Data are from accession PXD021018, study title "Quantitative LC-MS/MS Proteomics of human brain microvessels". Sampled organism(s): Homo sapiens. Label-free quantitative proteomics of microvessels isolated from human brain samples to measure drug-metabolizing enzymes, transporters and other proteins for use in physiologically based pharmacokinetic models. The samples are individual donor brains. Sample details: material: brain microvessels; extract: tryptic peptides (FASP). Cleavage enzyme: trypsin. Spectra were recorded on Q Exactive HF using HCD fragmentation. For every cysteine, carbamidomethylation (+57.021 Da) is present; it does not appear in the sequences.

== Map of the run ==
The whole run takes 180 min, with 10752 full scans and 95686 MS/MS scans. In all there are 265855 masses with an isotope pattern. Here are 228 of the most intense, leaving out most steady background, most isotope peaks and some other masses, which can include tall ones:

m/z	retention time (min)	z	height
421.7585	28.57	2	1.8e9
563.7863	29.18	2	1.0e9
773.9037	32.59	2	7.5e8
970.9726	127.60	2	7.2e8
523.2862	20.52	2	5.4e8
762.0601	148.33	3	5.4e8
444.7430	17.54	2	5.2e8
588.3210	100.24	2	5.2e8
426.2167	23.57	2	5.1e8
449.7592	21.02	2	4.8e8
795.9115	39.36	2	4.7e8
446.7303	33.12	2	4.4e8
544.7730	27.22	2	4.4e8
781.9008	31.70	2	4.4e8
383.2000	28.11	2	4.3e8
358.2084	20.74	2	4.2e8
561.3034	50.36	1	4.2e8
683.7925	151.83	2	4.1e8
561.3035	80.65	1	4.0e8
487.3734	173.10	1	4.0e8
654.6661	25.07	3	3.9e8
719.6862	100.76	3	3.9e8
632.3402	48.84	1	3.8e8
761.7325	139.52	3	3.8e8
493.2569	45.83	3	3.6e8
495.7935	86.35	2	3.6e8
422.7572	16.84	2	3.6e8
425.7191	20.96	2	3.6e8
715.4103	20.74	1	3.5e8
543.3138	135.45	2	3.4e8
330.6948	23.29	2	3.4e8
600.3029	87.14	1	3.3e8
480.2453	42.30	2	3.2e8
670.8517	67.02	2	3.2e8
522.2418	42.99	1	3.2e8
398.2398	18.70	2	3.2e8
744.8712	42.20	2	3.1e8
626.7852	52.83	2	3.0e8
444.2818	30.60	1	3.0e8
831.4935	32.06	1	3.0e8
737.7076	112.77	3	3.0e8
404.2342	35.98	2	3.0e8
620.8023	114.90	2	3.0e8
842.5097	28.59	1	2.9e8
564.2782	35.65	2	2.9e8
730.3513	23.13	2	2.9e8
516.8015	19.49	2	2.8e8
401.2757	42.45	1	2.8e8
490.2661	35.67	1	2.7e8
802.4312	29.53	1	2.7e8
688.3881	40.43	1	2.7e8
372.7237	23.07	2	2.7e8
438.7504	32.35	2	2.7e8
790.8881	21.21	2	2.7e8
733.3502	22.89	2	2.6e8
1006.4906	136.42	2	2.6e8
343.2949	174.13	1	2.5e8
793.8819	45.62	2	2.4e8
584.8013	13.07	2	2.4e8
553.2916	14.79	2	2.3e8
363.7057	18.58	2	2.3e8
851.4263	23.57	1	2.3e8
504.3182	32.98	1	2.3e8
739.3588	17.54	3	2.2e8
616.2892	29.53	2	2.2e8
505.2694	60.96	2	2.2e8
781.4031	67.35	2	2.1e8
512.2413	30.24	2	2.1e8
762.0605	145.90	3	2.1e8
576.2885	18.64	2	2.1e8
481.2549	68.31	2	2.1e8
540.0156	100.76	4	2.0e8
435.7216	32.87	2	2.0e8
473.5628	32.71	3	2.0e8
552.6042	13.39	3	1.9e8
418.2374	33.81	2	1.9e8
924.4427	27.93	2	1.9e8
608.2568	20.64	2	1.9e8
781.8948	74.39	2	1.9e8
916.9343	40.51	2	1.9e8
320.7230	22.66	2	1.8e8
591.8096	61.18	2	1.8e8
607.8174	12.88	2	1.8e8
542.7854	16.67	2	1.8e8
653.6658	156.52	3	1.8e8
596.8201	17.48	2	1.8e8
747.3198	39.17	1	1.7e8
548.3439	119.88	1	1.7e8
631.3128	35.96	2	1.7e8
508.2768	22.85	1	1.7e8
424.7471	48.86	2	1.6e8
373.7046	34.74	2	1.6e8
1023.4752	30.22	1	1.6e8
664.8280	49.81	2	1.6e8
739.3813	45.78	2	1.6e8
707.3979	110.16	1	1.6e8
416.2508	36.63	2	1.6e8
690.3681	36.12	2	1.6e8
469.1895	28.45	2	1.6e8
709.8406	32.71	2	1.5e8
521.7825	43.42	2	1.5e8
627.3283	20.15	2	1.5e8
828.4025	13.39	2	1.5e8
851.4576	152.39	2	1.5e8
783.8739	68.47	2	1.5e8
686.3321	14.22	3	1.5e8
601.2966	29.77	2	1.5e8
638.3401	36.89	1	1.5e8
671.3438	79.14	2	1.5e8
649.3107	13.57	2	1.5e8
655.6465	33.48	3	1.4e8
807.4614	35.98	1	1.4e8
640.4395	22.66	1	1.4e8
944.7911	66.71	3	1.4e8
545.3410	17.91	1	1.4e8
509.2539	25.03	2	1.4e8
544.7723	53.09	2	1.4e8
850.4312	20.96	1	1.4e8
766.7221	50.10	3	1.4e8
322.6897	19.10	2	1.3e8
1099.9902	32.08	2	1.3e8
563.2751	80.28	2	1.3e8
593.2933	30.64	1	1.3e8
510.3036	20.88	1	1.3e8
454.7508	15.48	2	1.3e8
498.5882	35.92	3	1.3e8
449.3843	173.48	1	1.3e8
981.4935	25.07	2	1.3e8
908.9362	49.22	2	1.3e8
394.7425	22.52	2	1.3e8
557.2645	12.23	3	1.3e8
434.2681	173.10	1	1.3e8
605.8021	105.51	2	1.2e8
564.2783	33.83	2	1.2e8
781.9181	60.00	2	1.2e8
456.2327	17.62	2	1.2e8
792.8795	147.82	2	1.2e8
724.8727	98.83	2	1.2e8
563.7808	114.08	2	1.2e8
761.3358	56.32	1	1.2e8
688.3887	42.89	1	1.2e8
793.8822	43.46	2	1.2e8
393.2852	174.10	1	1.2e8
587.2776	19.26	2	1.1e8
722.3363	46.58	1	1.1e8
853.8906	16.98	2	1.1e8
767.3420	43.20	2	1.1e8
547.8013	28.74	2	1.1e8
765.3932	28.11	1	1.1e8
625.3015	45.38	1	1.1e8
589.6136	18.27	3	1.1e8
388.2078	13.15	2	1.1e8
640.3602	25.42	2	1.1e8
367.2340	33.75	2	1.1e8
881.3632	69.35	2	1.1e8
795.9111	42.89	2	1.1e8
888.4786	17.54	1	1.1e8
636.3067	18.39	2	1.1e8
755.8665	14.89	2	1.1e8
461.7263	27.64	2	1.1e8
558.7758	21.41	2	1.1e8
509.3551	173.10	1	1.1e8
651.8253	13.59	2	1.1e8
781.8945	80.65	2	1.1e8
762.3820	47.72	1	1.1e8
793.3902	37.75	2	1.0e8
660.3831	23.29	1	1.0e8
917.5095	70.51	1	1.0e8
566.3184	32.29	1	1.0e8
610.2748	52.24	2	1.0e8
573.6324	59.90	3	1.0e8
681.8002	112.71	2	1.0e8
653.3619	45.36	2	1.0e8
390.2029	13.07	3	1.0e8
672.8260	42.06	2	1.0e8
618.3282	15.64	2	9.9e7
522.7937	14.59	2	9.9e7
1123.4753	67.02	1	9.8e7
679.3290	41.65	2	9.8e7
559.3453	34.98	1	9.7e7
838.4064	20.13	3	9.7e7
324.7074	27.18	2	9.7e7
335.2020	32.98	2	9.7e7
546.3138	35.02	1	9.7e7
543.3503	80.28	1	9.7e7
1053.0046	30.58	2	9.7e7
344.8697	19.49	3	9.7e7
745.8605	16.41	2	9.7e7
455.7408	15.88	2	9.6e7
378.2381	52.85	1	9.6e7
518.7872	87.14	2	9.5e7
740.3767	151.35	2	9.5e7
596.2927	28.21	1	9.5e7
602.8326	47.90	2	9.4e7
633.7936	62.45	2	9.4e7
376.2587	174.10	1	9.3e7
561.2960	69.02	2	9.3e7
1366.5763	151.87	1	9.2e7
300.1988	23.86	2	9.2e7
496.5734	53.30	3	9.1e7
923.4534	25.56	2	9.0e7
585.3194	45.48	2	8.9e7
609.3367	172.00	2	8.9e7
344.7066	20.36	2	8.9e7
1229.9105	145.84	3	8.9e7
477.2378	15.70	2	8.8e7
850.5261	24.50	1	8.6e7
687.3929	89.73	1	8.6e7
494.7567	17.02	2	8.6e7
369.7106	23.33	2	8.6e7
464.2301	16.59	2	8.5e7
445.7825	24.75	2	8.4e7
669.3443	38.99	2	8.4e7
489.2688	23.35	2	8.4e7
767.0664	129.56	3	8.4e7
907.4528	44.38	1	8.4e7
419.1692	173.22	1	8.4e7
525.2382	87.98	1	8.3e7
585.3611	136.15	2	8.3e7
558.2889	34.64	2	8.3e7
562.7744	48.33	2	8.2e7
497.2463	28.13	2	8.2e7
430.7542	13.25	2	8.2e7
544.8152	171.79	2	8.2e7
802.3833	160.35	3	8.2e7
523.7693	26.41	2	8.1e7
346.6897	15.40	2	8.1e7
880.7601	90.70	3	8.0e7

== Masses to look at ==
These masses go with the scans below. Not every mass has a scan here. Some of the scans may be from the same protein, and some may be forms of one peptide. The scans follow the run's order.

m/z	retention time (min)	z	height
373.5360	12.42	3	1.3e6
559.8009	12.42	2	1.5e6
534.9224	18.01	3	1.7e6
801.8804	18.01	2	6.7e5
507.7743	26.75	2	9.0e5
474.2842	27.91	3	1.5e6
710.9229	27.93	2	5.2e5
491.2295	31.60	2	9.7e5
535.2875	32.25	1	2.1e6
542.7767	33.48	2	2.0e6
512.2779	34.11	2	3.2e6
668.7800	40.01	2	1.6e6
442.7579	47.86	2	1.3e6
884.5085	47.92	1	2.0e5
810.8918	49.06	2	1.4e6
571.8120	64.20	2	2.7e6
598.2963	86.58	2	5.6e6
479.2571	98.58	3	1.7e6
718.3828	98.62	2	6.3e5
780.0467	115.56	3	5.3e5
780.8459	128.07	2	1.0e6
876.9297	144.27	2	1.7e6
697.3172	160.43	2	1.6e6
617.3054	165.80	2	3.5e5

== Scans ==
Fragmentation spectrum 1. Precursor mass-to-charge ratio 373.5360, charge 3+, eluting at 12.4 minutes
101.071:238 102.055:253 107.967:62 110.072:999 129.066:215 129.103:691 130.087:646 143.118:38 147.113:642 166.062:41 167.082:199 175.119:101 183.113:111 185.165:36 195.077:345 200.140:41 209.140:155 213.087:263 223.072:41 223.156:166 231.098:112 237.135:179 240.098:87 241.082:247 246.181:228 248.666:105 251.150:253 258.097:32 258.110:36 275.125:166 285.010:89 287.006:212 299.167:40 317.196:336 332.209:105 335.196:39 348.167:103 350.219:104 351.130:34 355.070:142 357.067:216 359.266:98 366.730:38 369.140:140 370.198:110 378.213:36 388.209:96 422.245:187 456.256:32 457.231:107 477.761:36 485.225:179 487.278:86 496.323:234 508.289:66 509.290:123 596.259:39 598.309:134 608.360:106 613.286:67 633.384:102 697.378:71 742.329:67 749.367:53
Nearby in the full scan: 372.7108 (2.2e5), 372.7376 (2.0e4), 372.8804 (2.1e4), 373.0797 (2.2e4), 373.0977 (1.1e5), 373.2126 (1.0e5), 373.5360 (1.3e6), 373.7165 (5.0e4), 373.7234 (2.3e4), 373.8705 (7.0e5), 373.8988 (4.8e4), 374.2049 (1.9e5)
Possible sequences:
#1 EEQVHHIVK [confident]
From: SUN domain-containing protein 2 (SUN2, Q9UH99)
Labelled peaks:
y1: 147.113
y2: 246.181
y3: 359.266
y4: 496.323
y4++: 248.666
y5: 633.384
y5++: 317.196
y6++: 366.730
y1-H2O: 129.103
y1-NH3: 130.087
y7-NH3++: 422.245
b2-H2O: 241.082
b3-H2O: 369.140
b6-H2O: 742.329
a1: 102.055
a2: 231.098
int VH-CO: 209.140
int HI-CO: 223.156
int VH: 237.135
int EQ-H2O: 240.098
int HI: 251.150
int EQ: 258.110
int HH: 275.125
int HIV: 350.219
int HHI: 388.209
int VHHI: 487.278
immonium Q: 101.071
immonium H: 110.072

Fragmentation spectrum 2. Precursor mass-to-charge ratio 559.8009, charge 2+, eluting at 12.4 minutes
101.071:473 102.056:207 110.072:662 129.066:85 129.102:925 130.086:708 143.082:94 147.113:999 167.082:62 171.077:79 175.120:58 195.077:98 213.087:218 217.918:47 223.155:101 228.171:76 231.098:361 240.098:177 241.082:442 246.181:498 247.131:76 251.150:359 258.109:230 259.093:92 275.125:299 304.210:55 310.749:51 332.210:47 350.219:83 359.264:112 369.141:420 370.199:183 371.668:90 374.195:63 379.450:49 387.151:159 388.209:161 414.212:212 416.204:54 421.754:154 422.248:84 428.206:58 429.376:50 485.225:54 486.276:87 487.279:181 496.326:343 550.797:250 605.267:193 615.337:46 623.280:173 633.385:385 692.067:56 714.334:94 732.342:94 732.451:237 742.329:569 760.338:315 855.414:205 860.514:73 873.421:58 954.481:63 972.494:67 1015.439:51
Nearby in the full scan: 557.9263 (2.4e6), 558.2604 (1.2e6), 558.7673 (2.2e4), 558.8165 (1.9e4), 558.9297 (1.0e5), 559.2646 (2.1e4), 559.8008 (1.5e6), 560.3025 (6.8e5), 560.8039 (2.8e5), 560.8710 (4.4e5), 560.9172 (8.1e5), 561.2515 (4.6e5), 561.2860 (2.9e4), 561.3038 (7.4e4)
Same neutral mass as scan 1, in a different charge state and at about the same time. Recurring here: scan 1's y1, y2, y3, y4 and y5.
Possible sequences:
#1 EEQVHHIVK [confident]
From: SUN domain-containing protein 2 (SUN2, Q9UH99)
Labelled peaks:
y1: 147.113
y2: 246.181
y3: 359.264
y4: 496.326
y5: 633.385
y6: 732.451
y7: 860.514
b2: 259.093
b3: 387.151
b5: 623.280
b6: 760.338
b7: 873.421
b8: 972.494
y1-H2O: 129.102
y1-NH3: 130.086
y2-H2O: 228.171
y7-NH3++: 422.248
y8-H2O++: 486.276
b2-H2O: 241.082
b3-H2O: 369.141
b5-H2O: 605.267
b6-H2O: 742.329
b6-H2O++: 371.668
b7-H2O: 855.414
b7-H2O++: 428.206
b8-H2O: 954.481
a1: 102.056
a2: 231.098
a6: 732.342
precursor-H2O++: 550.797
int HI-CO: 223.155
int EQ-H2O: 240.098
int HH-CO: 247.131
int HI: 251.150
int EQ: 258.109
int HH: 275.125
int HIV: 350.219
int VHH: 374.195
int HHI: 388.209
int VHHI: 487.279
immonium Q: 101.071
immonium H: 110.072

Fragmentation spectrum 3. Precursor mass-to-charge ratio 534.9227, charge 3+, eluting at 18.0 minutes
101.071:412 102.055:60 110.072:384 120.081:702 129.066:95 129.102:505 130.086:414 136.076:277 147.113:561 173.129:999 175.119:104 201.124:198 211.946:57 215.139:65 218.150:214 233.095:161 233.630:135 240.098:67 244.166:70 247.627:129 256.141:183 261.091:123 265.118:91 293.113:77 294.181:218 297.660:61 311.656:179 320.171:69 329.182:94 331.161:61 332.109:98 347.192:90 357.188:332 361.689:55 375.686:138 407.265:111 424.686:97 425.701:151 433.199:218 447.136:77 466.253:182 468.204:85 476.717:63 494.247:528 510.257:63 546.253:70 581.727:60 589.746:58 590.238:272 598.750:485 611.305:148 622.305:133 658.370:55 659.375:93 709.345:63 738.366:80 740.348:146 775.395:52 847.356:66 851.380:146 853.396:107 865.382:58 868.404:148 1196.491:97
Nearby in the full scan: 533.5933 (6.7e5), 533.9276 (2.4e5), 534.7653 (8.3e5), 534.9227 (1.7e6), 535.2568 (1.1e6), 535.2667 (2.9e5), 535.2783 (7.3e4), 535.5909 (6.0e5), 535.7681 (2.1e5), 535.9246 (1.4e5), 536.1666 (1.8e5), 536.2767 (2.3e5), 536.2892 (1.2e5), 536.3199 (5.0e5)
Possible sequences:
#1 RAEHQQDSEDLFK [confident]
From: SUN domain-containing protein 2 (SUN2, Q9UH99)
Labelled peaks:
y1: 147.113
y2: 294.181
y3: 407.265
y6: 738.366
y7: 853.396
b3: 357.188
b4: 494.247
b4++: 247.627
b5: 622.305
b5++: 311.656
b6++: 375.686
b7++: 433.199
b8++: 476.717
b10: 1196.491
b10++: 598.750
y1-H2O: 129.102
y1-NH3: 130.086
y9-H2O++: 546.253
b7-NH3++: 424.686
b8-NH3++: 468.204
b10-H2O++: 589.746
b10-NH3++: 590.238
a4: 466.253
int DSE: 332.109
int DSED: 447.136
immonium Q: 101.071
immonium E: 102.055
immonium H: 110.072
immonium F: 120.081

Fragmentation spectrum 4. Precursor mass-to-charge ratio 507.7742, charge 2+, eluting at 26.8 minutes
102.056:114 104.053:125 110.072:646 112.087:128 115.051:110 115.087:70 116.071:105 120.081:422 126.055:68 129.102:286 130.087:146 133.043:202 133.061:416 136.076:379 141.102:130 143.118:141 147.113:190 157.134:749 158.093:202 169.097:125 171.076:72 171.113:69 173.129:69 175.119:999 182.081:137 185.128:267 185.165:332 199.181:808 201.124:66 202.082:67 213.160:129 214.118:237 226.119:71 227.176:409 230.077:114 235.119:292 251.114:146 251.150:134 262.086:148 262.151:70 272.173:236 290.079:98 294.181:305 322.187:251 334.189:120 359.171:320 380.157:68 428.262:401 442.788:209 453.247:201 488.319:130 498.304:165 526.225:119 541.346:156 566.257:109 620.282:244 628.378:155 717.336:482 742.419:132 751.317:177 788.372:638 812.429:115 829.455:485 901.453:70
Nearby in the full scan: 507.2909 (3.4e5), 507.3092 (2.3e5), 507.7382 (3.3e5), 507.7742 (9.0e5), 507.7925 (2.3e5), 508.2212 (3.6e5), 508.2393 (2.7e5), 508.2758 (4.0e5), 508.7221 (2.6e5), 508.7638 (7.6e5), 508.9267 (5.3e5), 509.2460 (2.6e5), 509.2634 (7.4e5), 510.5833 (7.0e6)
Possible sequences:
#1 IIAPANMER [confident]
From: Abl interactor 1 (ABI1, Q8IZP0)
Labelled peaks:
y1: 175.119
y5: 620.282
y6: 717.336
y6++: 359.171
y7: 788.372
y8: 901.453
b2: 227.176
y1-NH3: 158.093
a2: 199.181
immonium E: 102.056
immonium M: 104.053
immonium R-NH3: 112.087

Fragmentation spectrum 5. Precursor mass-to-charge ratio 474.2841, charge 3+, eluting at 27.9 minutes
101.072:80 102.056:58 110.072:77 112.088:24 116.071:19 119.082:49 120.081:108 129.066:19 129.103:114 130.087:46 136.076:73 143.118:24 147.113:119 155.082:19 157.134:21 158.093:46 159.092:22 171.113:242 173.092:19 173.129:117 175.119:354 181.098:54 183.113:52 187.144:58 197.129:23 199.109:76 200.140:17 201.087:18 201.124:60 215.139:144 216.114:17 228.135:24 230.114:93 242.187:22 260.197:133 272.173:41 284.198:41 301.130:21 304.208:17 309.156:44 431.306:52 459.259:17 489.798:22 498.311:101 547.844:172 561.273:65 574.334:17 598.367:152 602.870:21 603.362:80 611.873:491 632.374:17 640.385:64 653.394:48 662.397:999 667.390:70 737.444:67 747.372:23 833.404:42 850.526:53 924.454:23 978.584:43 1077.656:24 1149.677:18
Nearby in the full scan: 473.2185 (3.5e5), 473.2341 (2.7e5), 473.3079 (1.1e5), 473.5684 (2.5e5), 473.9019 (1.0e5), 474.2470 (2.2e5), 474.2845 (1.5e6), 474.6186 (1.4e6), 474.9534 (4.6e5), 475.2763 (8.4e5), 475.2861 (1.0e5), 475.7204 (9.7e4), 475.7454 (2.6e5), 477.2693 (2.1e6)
Possible sequences:
#1 PTQVQLRPVQVR [confident]
From: Platelet-derived growth factor subunit B (PDGFB, P01127)
Labelled peaks:
y1: 175.119
y5: 598.367
y8++: 498.311
y9++: 547.844
y10++: 611.873
y11++: 662.397
b2: 199.109
b10++: 574.334
y1-NH3: 158.093
y6-NH3: 737.444
y7-NH3: 850.526
y8-NH3: 978.584
y8-NH3++: 489.798
y9-NH3: 1077.656
y10-NH3++: 603.362
y11-H2O++: 653.394
b2-H2O: 181.098
b3-H2O: 309.156
a2: 171.113
int PV: 197.129
int QV-CO: 200.140
int QV: 228.135
int TQ: 230.114
immonium Q: 101.072
immonium R-NH3: 112.088

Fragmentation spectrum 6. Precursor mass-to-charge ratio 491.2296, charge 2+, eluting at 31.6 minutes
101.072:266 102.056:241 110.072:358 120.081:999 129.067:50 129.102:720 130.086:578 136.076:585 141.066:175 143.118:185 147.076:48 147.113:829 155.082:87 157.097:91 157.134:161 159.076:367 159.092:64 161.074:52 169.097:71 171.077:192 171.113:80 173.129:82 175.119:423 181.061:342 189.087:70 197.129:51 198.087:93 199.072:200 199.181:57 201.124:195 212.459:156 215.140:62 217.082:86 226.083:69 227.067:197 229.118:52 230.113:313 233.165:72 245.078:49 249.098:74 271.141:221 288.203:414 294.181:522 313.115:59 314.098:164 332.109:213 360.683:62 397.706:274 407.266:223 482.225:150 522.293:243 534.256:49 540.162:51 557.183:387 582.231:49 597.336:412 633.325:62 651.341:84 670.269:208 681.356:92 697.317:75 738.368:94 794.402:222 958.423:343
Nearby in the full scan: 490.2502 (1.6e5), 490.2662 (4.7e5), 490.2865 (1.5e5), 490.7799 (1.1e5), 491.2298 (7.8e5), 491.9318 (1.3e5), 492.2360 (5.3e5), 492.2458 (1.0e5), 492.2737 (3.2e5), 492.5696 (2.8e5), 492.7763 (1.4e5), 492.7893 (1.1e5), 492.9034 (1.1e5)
Against scan 3, the neutral mass is about 621.30 Da lighter. The peaks in common include that scan's y1, y2, y3 and y6.
Possible sequences:
#1 QDSEDLFK [confident]
From: SUN domain-containing protein 2 (SUN2, Q9UH99)
Labelled peaks:
y1: 147.113
y2: 294.181
y3: 407.266
y4: 522.293
y5: 651.341
y6: 738.368
y1-H2O: 129.102
y1-NH3: 130.086
y5-H2O: 633.325
y6-H2O++: 360.683
b2-H2O: 226.083
b2-NH3: 227.067
b3-H2O: 313.115
b3-NH3: 314.098
b5-H2O: 557.183
b6-H2O: 670.269
a1: 101.072
precursor-H2O++: 482.225
int DSE: 332.109
immonium E: 102.056
immonium F: 120.081

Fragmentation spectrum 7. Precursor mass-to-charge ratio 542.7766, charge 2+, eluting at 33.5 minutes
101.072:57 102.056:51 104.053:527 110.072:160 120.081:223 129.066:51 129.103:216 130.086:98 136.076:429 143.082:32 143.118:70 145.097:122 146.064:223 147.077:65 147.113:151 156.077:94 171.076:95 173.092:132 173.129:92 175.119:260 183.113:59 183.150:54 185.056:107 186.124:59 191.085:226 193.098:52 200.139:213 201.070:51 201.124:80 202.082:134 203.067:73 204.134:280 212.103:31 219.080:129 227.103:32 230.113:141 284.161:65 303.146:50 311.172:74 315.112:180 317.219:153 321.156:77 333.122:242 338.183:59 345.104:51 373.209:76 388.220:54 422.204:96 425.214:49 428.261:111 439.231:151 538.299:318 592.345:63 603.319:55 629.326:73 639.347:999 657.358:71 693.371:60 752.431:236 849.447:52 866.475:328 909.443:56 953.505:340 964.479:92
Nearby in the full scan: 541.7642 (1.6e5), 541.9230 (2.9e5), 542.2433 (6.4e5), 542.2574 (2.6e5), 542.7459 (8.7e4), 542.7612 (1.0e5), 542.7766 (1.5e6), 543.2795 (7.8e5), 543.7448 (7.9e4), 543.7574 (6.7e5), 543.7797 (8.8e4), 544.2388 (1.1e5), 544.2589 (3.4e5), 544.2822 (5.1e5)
Possible sequences:
#1 MSNITVTYR [confident]
From: Small nuclear ribonucleoprotein Sm D3 (SNRPD3, P62318)
Labelled peaks:
y1: 175.119
y2: 338.183
y3: 439.231
y4: 538.299
y5: 639.347
y6: 752.431
y7: 866.475
y8: 953.505
b2: 219.080
b3: 333.122
y2-NH3: 321.156
y3-NH3: 422.204
y5-H2O++: 311.172
y7-NH3: 849.447
b2-H2O: 201.070
b3-H2O: 315.112
a2: 191.085
int TV-CO: 173.129
int TV-H2O: 183.113
int TV: 201.124
int SN: 202.082
immonium M: 104.053
immonium Y: 136.076

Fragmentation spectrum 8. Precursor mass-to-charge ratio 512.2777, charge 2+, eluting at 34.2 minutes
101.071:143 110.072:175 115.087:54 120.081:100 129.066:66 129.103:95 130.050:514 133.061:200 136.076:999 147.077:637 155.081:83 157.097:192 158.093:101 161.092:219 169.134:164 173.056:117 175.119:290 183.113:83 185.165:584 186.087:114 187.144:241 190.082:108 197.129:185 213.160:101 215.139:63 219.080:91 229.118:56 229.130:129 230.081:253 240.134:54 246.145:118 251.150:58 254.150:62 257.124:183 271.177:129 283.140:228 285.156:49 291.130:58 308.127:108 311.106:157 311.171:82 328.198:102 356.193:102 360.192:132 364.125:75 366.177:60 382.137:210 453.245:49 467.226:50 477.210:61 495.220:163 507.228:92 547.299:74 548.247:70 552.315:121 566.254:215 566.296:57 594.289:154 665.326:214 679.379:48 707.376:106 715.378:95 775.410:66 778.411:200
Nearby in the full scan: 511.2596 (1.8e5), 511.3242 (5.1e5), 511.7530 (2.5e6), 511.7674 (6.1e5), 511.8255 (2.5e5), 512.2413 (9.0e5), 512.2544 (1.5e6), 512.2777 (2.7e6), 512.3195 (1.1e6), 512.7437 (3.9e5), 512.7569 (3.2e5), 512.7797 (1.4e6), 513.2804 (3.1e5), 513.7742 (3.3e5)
Possible sequences:
#1 LVEDHLAVQ [fairly confident]
From: 2-oxoglutarate dehydrogenase complex component E1 (OGDH, Q02218) (or a close relative)
Labelled peaks:
y1: 147.077
y2: 246.145
b2: 213.160
b5: 594.289
b6: 707.376
b7: 778.411
y1-H2O: 129.066
y1-NH3: 130.050
y2-NH3: 229.118
y6-NH3: 665.326
a2: 185.165
a5: 566.296
a6: 679.379
int EDH-H2O: 364.125
int DHL: 366.177
int EDH: 382.137
int EDHL: 495.220
immonium Q: 101.071
immonium H: 110.072

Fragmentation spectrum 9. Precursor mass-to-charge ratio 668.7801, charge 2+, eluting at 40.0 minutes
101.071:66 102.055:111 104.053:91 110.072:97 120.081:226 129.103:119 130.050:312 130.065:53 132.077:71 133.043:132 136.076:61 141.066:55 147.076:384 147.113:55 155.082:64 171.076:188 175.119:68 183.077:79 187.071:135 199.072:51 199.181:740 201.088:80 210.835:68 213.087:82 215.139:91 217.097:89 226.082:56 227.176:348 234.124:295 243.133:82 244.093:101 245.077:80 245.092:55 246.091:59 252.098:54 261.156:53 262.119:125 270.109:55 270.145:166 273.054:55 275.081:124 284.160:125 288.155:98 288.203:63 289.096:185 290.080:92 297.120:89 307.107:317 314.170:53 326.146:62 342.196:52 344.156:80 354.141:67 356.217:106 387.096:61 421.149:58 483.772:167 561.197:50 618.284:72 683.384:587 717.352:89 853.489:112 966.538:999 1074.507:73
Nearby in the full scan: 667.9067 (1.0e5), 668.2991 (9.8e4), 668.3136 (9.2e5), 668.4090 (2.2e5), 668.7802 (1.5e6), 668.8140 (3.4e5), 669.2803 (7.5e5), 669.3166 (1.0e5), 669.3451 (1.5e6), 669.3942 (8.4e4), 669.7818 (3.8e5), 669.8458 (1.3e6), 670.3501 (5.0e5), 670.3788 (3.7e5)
Possible sequences:
#1 LIEAEDNMNCQ [confident]
From: Small nuclear ribonucleoprotein Sm D3 (SNRPD3, P62318)
Labelled peaks:
y1: 147.076
y2: 307.107
y3: 421.149
b2: 227.176
b3: 356.217
y1-NH3: 130.050
y2-H2O: 289.096
y2-NH3: 290.080
a2: 199.181
int IEA: 314.170
immonium Q: 101.071
immonium E: 102.055
immonium M: 104.053
immonium C(cam): 133.043

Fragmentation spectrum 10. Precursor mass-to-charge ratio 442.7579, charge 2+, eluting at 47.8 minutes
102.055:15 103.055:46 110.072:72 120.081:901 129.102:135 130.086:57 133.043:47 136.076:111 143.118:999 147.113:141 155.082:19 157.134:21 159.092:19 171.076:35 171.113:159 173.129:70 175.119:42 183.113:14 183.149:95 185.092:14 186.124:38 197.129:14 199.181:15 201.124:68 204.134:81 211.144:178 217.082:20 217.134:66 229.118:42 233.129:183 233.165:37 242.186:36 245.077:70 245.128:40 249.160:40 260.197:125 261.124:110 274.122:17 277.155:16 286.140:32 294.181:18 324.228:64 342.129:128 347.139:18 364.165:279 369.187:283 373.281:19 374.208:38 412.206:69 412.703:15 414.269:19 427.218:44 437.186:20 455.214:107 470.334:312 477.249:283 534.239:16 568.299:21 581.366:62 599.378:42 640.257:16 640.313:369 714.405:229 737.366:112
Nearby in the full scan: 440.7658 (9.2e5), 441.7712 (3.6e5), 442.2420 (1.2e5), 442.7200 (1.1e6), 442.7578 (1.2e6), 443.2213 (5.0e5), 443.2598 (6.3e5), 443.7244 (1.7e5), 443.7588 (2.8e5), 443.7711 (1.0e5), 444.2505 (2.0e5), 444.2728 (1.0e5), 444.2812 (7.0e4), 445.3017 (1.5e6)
Possible sequences:
#1 GLDEPLLK [confident]
From: HLA class II histocompatibility antigen, DR alpha chain (HLA-DRA, P01903) (or a close relative)
Labelled peaks:
y1: 147.113
y2: 260.197
y3: 373.281
y4: 470.334
y5: 599.378
y6: 714.405
b2: 171.113
b3: 286.140
y1-H2O: 129.102
y1-NH3: 130.086
y2-H2O: 242.186
y5-H2O: 581.366
a2: 143.118
int PLL: 324.228
int DEP: 342.129
int LDEP: 455.214
immonium E: 102.055

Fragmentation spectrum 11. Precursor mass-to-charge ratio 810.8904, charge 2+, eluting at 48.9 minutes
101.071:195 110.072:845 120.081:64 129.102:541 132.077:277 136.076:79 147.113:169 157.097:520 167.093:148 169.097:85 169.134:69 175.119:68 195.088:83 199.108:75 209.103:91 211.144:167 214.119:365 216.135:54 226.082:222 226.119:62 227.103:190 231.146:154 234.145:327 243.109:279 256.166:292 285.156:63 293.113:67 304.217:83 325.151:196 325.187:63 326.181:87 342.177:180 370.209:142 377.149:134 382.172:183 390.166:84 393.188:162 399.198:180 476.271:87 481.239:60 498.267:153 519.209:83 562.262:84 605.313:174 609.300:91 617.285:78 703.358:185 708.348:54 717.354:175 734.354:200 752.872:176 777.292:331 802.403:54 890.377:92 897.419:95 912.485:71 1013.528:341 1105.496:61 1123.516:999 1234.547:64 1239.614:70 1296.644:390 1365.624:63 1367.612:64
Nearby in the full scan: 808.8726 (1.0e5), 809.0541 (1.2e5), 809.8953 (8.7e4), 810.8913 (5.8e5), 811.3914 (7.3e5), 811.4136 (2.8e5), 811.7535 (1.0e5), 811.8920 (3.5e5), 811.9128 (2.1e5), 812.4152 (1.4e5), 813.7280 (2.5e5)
Possible sequences:
#1 GVVNQPEYEEEISK [confident]
From: 2-oxoglutarate dehydrogenase complex component E1 (OGDH, Q02218)
Labelled peaks:
y1: 147.113
y2: 234.145
y4: 476.271
y5: 605.313
y6: 734.354
y7: 897.419
y9: 1123.516
y9++: 562.262
y11: 1365.624
b2: 157.097
b3: 256.166
b4: 370.209
b5: 498.267
y2-H2O: 216.135
y9-H2O: 1105.496
y10-NH3: 1234.547
y10-H2O++: 617.285
b5-NH3: 481.239
a2: 129.102
int VNQ: 342.177
int PEY: 390.166
int PEYE: 519.209
int PEYEEE: 777.292
immonium Q: 101.071
immonium Y: 136.076

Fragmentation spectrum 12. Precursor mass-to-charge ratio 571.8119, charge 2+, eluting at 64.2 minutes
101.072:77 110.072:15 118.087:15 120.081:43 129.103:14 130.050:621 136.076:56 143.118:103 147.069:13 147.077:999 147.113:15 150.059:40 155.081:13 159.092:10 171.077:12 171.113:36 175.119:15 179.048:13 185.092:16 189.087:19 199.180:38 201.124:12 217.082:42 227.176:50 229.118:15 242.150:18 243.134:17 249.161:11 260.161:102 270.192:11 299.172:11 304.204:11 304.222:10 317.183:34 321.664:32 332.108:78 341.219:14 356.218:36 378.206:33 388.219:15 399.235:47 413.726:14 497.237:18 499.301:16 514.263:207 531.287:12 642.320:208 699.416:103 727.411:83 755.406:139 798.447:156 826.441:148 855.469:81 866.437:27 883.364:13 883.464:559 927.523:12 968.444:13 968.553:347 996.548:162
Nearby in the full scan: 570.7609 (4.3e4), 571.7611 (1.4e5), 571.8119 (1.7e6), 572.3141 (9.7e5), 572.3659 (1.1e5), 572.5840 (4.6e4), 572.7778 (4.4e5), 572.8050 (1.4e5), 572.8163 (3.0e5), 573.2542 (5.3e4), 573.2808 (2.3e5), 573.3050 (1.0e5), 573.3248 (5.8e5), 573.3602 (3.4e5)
Possible sequences:
#1 RLEDQLAGLQ [confident]
From: SUN domain-containing protein 2 (SUN2, Q9UH99)
Labelled peaks:
y1: 147.077
y2: 260.161
y3: 317.183
y4: 388.219
b2: 270.192
b3: 399.235
b4: 514.263
b5: 642.320
b5++: 321.664
b6: 755.406
b6++: 378.206
b7: 826.441
b7++: 413.726
b8: 883.464
b9: 996.548
y1-NH3: 130.050
y2-H2O: 242.150
y2-NH3: 243.134
y3-H2O: 299.172
b4-NH3: 497.237
b8-NH3: 866.437
a6: 727.411
a7: 798.447
a8: 855.469
a9: 968.553
int GL-CO: 143.118
int GL: 171.113
immonium Q: 101.072

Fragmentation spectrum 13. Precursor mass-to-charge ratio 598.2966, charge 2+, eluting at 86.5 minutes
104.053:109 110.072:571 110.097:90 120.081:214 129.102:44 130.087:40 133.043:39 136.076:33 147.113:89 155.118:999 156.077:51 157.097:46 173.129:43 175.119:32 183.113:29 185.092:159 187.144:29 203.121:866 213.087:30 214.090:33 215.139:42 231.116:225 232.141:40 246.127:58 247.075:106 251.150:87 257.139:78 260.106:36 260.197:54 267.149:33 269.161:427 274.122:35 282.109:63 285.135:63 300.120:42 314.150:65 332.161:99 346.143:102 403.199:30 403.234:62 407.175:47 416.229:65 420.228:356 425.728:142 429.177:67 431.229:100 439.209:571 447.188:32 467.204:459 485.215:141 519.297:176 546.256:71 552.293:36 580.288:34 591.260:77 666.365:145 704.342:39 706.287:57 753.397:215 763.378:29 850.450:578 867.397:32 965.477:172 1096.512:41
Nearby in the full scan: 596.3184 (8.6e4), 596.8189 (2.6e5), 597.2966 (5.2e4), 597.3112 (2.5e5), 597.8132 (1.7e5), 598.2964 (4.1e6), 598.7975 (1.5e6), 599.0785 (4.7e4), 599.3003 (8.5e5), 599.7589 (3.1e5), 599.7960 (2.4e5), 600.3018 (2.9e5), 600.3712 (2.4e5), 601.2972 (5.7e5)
Possible sequences:
#1 VMDPSFKM(ox)PK [tentative]
#2 VDMPSFKM(ox)PK [doubtful]
The order of two neighbouring residues is in doubt.
Labelled peaks (top candidate):
y1: 147.113
y4: 519.297
y5: 666.365
y6: 753.397
y7: 850.450
y7++: 425.728
y8: 965.477
y9: 1096.512
b2: 231.116
b3: 346.143
b7++: 403.199
y1-H2O: 129.102
y1-NH3: 130.087
a2: 203.121
int DPS-H2O: 282.109
int DPS: 300.120
int PSF-H2O: 314.150
int PSF: 332.161
int DPSF: 447.188
int PSFKM(ox)P: 704.342
immonium M: 104.053
immonium F: 120.081

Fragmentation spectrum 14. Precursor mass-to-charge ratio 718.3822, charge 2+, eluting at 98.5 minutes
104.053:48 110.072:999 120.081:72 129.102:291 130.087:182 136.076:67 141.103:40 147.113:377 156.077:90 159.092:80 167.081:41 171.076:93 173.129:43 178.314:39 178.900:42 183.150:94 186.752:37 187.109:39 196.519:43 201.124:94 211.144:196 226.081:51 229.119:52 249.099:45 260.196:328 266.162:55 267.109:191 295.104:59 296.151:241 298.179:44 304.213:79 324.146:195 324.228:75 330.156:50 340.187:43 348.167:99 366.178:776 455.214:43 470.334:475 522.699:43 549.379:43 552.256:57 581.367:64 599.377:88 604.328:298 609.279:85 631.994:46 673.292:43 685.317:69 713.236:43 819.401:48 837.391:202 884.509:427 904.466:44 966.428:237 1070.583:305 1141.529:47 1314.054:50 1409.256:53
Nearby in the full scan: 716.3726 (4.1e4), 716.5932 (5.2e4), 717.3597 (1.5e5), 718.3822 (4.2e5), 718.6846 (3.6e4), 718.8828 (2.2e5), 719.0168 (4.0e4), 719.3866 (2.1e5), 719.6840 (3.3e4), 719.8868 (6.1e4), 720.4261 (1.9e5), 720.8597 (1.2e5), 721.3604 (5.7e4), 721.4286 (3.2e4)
Relative to scan 10, this peptide measures about 551.25 Da heavier. Recurring here: that scan's y1, y2, y4 and y5. Shifted by that mass: that scan's b3 to 837.391 (b7 here).
Possible sequences:
#1 VEHWGLDEPLLK [confident]
From: HLA class II histocompatibility antigen, DR alpha chain (HLA-DRA, P01903) (or a close relative)
Labelled peaks:
y1: 147.113
y2: 260.196
y4: 470.334
y5: 599.377
y8: 884.509
y9: 1070.583
y10++: 604.328
b2: 229.119
b3: 366.178
b4: 552.256
b5: 609.279
b7: 837.391
b8: 966.428
y1-H2O: 129.102
y1-NH3: 130.087
y5-H2O: 581.367
b3-H2O: 348.167
a2: 201.124
int PL-CO: 183.150
int PL: 211.144
int EH-H2O: 249.099
int EH: 267.109
int HW-CO: 296.151
int HW: 324.146
int PLL: 324.228
int EPL: 340.187
int LDEP: 455.214
immonium H: 110.072
immonium W: 159.092

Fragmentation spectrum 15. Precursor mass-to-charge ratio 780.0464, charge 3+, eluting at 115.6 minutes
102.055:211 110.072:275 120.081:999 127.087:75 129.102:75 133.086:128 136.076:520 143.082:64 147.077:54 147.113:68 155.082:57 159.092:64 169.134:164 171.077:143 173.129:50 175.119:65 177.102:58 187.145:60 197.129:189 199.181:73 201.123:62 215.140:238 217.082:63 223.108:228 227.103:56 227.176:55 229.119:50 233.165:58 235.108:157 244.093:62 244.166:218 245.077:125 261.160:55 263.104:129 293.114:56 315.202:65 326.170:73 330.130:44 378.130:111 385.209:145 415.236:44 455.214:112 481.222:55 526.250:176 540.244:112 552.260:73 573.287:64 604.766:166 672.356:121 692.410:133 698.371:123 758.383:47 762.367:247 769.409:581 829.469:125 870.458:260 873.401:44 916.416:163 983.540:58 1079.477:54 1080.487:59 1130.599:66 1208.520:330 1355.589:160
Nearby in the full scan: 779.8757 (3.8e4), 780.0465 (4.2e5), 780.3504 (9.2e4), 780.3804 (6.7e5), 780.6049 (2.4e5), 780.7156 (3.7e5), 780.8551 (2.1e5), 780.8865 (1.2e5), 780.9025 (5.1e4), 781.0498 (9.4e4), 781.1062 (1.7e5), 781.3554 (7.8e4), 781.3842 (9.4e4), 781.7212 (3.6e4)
Possible sequences:
#1 SYGPRPEEYEFLTPVEEAPK [confident]
From: Rho GDP-dissociation inhibitor 2 (ARHGDIB, P52566)
Labelled peaks:
y1: 147.113
y2: 244.166
y3: 315.202
y5: 573.287
y6: 672.356
y7: 769.409
y7++: 385.209
y8: 870.458
y9: 983.540
y10: 1130.599
b8: 916.416
b9: 1079.477
b9++: 540.244
b10: 1208.520
b10++: 604.766
b11: 1355.589
y1-H2O: 129.102
a2: 223.108
int GP-CO: 127.087
int GP: 155.082
int PV-CO: 169.134
int LT-CO: 187.145
int PV: 197.129
int VE-CO: 201.123
int LT: 215.140
int PE: 227.103
int VE: 229.119
int FL-CO: 233.165
int FL: 261.160
int EY: 293.114
int PVE: 326.170
int EEA: 330.130
int PVEE: 455.214
int PVEEA: 526.250
immonium E: 102.055
immonium F: 120.081
immonium Y: 136.076
b9 isotope: 1080.487

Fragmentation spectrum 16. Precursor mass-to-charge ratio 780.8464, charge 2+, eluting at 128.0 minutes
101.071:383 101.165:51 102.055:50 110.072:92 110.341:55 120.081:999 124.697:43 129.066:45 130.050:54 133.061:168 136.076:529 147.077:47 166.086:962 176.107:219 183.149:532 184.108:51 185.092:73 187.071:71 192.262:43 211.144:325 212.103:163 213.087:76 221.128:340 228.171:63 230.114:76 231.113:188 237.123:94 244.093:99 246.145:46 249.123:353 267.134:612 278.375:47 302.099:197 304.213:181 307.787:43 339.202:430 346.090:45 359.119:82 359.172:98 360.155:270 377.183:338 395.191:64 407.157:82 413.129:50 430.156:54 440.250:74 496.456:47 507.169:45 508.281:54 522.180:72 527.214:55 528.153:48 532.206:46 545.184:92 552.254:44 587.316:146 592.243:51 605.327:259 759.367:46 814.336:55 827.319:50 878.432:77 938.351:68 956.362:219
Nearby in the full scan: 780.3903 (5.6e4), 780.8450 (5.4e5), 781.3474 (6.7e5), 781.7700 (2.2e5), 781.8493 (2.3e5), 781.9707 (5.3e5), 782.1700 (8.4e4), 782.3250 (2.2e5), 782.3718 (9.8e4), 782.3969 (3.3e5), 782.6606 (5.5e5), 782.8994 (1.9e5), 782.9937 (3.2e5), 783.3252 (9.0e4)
Possible sequences:
#1 FTYDQDGEPIQTF [confident]
From: SUN domain-containing protein 2 (SUN2, Q9UH99)
Labelled peaks:
y1: 166.086
y2: 267.134
y3: 395.191
y4: 508.281
y5: 605.327
b2: 249.123
b4: 527.214
b7: 827.319
b8: 956.362
y3-H2O: 377.183
y5-H2O: 587.316
b2-H2O: 231.113
b8-H2O: 938.351
a2: 221.128
int PI-CO: 183.149
int GE: 187.071
int PI: 211.144
int QT-H2O: 212.103
int QT: 230.114
int DQ: 244.093
int DGE: 302.099
int PIQ: 339.202
int DQD: 359.119
int YDQ: 407.157
int QDGE: 430.156
int PIQT: 440.250
int YDQD: 522.180
immonium Q: 101.071
immonium E: 102.055
immonium F: 120.081
immonium Y: 136.076

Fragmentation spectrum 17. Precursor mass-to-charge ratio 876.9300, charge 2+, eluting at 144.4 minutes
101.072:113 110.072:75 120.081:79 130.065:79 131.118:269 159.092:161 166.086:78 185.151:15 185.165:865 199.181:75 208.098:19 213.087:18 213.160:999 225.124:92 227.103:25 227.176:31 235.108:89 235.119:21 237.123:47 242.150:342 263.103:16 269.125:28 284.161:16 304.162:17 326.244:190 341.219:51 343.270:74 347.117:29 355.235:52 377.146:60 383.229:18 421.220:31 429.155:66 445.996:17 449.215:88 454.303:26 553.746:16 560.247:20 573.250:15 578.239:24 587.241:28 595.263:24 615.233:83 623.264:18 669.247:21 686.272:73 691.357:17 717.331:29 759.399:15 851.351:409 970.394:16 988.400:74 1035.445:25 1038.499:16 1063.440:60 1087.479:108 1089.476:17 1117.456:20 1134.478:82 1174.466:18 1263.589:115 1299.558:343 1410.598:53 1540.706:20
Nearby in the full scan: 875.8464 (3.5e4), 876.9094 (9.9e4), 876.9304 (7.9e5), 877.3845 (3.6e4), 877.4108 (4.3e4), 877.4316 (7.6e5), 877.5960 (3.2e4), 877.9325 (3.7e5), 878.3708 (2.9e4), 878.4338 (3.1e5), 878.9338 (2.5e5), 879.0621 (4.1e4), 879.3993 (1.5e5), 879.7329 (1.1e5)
Possible sequences:
#1 VILQPDVHPGNCWAF [confident]
From: SUN domain-containing protein 2 (SUN2, Q9UH99)
Labelled peaks:
y1: 166.086
y2: 237.123
y7: 851.351
y9: 1087.479
y11: 1299.558
y13: 1540.706
b2: 213.160
b3: 326.244
b4: 454.303
y12-NH3: 1410.598
a2: 185.165
int IL-CO: 199.181
int PD: 213.087
int IL: 227.176
int HP: 235.119
int LQ: 242.150
int PGN: 269.125
int CW: 347.117
int ILQ: 355.235
int PGNC: 429.155
int PDVH: 449.215
int PGNCW: 615.233
int PGNCWA: 686.272
immonium Q: 101.072
immonium H: 110.072
immonium F: 120.081
immonium W: 159.092

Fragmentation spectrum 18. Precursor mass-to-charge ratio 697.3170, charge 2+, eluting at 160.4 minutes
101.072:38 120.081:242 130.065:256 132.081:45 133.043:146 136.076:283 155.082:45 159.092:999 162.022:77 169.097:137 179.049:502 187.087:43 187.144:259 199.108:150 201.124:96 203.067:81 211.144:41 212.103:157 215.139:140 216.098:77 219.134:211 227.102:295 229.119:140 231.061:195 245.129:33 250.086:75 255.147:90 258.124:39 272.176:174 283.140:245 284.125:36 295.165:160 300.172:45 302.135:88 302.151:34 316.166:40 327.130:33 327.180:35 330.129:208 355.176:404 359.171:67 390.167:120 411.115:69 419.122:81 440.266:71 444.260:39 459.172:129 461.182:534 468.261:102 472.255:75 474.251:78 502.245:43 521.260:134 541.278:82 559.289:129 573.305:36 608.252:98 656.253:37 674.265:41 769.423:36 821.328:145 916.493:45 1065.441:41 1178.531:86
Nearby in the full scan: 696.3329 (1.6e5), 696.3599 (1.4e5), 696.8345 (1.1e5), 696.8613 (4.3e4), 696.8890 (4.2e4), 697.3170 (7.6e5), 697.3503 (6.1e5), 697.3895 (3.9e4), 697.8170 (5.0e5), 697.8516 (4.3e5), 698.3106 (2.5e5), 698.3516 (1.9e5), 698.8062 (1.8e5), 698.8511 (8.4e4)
Possible sequences:
#1 DDVESQFPAWIS [confident]
From: SUN domain-containing protein 2 (SUN2, Q9UH99)
Labelled peaks:
y2: 219.134
y5: 573.305
b2: 231.061
b3: 330.129
b4: 459.172
b6: 674.265
b7: 821.328
y2-H2O: 201.124
b6-H2O: 656.253
a2: 203.067
a3: 302.135
int FPA: 316.166
int PAW: 355.176
int PAWI: 468.261
int FPAW: 502.245
immonium Q: 101.072
immonium F: 120.081
immonium W: 159.092

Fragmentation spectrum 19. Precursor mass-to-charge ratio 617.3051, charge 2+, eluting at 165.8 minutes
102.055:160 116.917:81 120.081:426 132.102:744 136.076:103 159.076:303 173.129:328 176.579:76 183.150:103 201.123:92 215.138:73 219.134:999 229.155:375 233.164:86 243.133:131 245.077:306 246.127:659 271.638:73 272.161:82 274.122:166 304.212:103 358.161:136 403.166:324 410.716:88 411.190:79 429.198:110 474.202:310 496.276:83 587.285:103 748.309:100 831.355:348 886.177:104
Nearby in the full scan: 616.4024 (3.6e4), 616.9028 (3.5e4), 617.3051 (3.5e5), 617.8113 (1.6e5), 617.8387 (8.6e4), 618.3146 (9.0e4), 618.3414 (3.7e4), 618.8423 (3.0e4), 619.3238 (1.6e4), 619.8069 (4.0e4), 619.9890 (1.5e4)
Possible sequences:
#1 CIEALDELASL [confident]
From: PC4 and SFRS1-interacting protein (PSIP1, O75475)
Labelled peaks:
y1: 132.102
y2: 219.134
b2: 274.122
b3: 403.166
b4: 474.202
b5: 587.285
b7: 831.355
y2-H2O: 201.123
y3-H2O: 272.161
a2: 246.127
int AS: 159.076
int IE-CO: 215.138
int IE: 243.133
int DE: 245.077
int LDE: 358.161
int EALD: 429.198
immonium E: 102.055

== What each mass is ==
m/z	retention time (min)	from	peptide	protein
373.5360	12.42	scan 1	EEQVHHIVK	SUN2
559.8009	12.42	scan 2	EEQVHHIVK	SUN2
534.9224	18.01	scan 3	RAEHQQDSEDLFK	SUN2
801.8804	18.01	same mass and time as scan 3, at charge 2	RAEHQQDSEDLFK	SUN2
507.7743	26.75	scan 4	IIAPANMER	ABI1
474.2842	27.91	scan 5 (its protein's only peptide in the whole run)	PTQVQLRPVQVR	PDGFB (rests on one peptide)
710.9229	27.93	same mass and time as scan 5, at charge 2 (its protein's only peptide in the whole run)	PTQVQLRPVQVR	PDGFB (rests on one peptide)
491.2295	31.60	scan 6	QDSEDLFK	SUN2
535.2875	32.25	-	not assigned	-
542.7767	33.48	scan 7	MSNITVTYR	SNRPD3
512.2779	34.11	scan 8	LVEDHLAVQ	OGDH (or a close relative)
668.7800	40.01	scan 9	LIEAEDNMNCQ	SNRPD3
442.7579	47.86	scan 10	GLDEPLLK	HLA-DRA (or a close relative)
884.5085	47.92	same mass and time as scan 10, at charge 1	GLDEPLLK	HLA-DRA (or a close relative)
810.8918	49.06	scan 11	GVVNQPEYEEEISK	OGDH
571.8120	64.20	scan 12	RLEDQLAGLQ	SUN2
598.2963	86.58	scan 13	VMDPSFKM(ox)PK (only a guess)	-
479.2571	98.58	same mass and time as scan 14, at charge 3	VEHWGLDEPLLK	HLA-DRA (or a close relative)
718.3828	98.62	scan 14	VEHWGLDEPLLK	HLA-DRA (or a close relative)
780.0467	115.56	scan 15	SYGPRPEEYEFLTPVEEAPK	ARHGDIB
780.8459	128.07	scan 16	FTYDQDGEPIQTF	SUN2
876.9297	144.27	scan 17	VILQPDVHPGNCWAF	SUN2
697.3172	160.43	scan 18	DDVESQFPAWIS	SUN2
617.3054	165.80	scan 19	CIEALDELASL	PSIP1

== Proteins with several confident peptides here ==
- Scans 1, 2, 3, 6, 12, 16, 17 and 18: 7 peptides of SUN domain-containing protein 2 (SUN2, Q9UH99). These scans cover residues 363-375, 413-422, 451-462, 525-533, 590-604 and 665-677 of its 717 residues.
- Scans 7 and 9: 2 peptides of Small nuclear ribonucleoprotein Sm D3 (SNRPD3, P62318). These scans cover residues 32-51 of its 126 residues.
- Scans 8 and 11: 2 peptides of 2-oxoglutarate dehydrogenase complex component E1 (OGDH, Q02218). These scans cover residues 123-131 and 548-561 of its 1023 residues. 1 of the peptides could also come from a close relative.
- Scans 10 and 14: 2 peptides of HLA class II histocompatibility antigen, DR alpha chain (HLA-DRA, P01903). These scans cover residues 190-201 of its 254 residues. Each could also come from a close relative.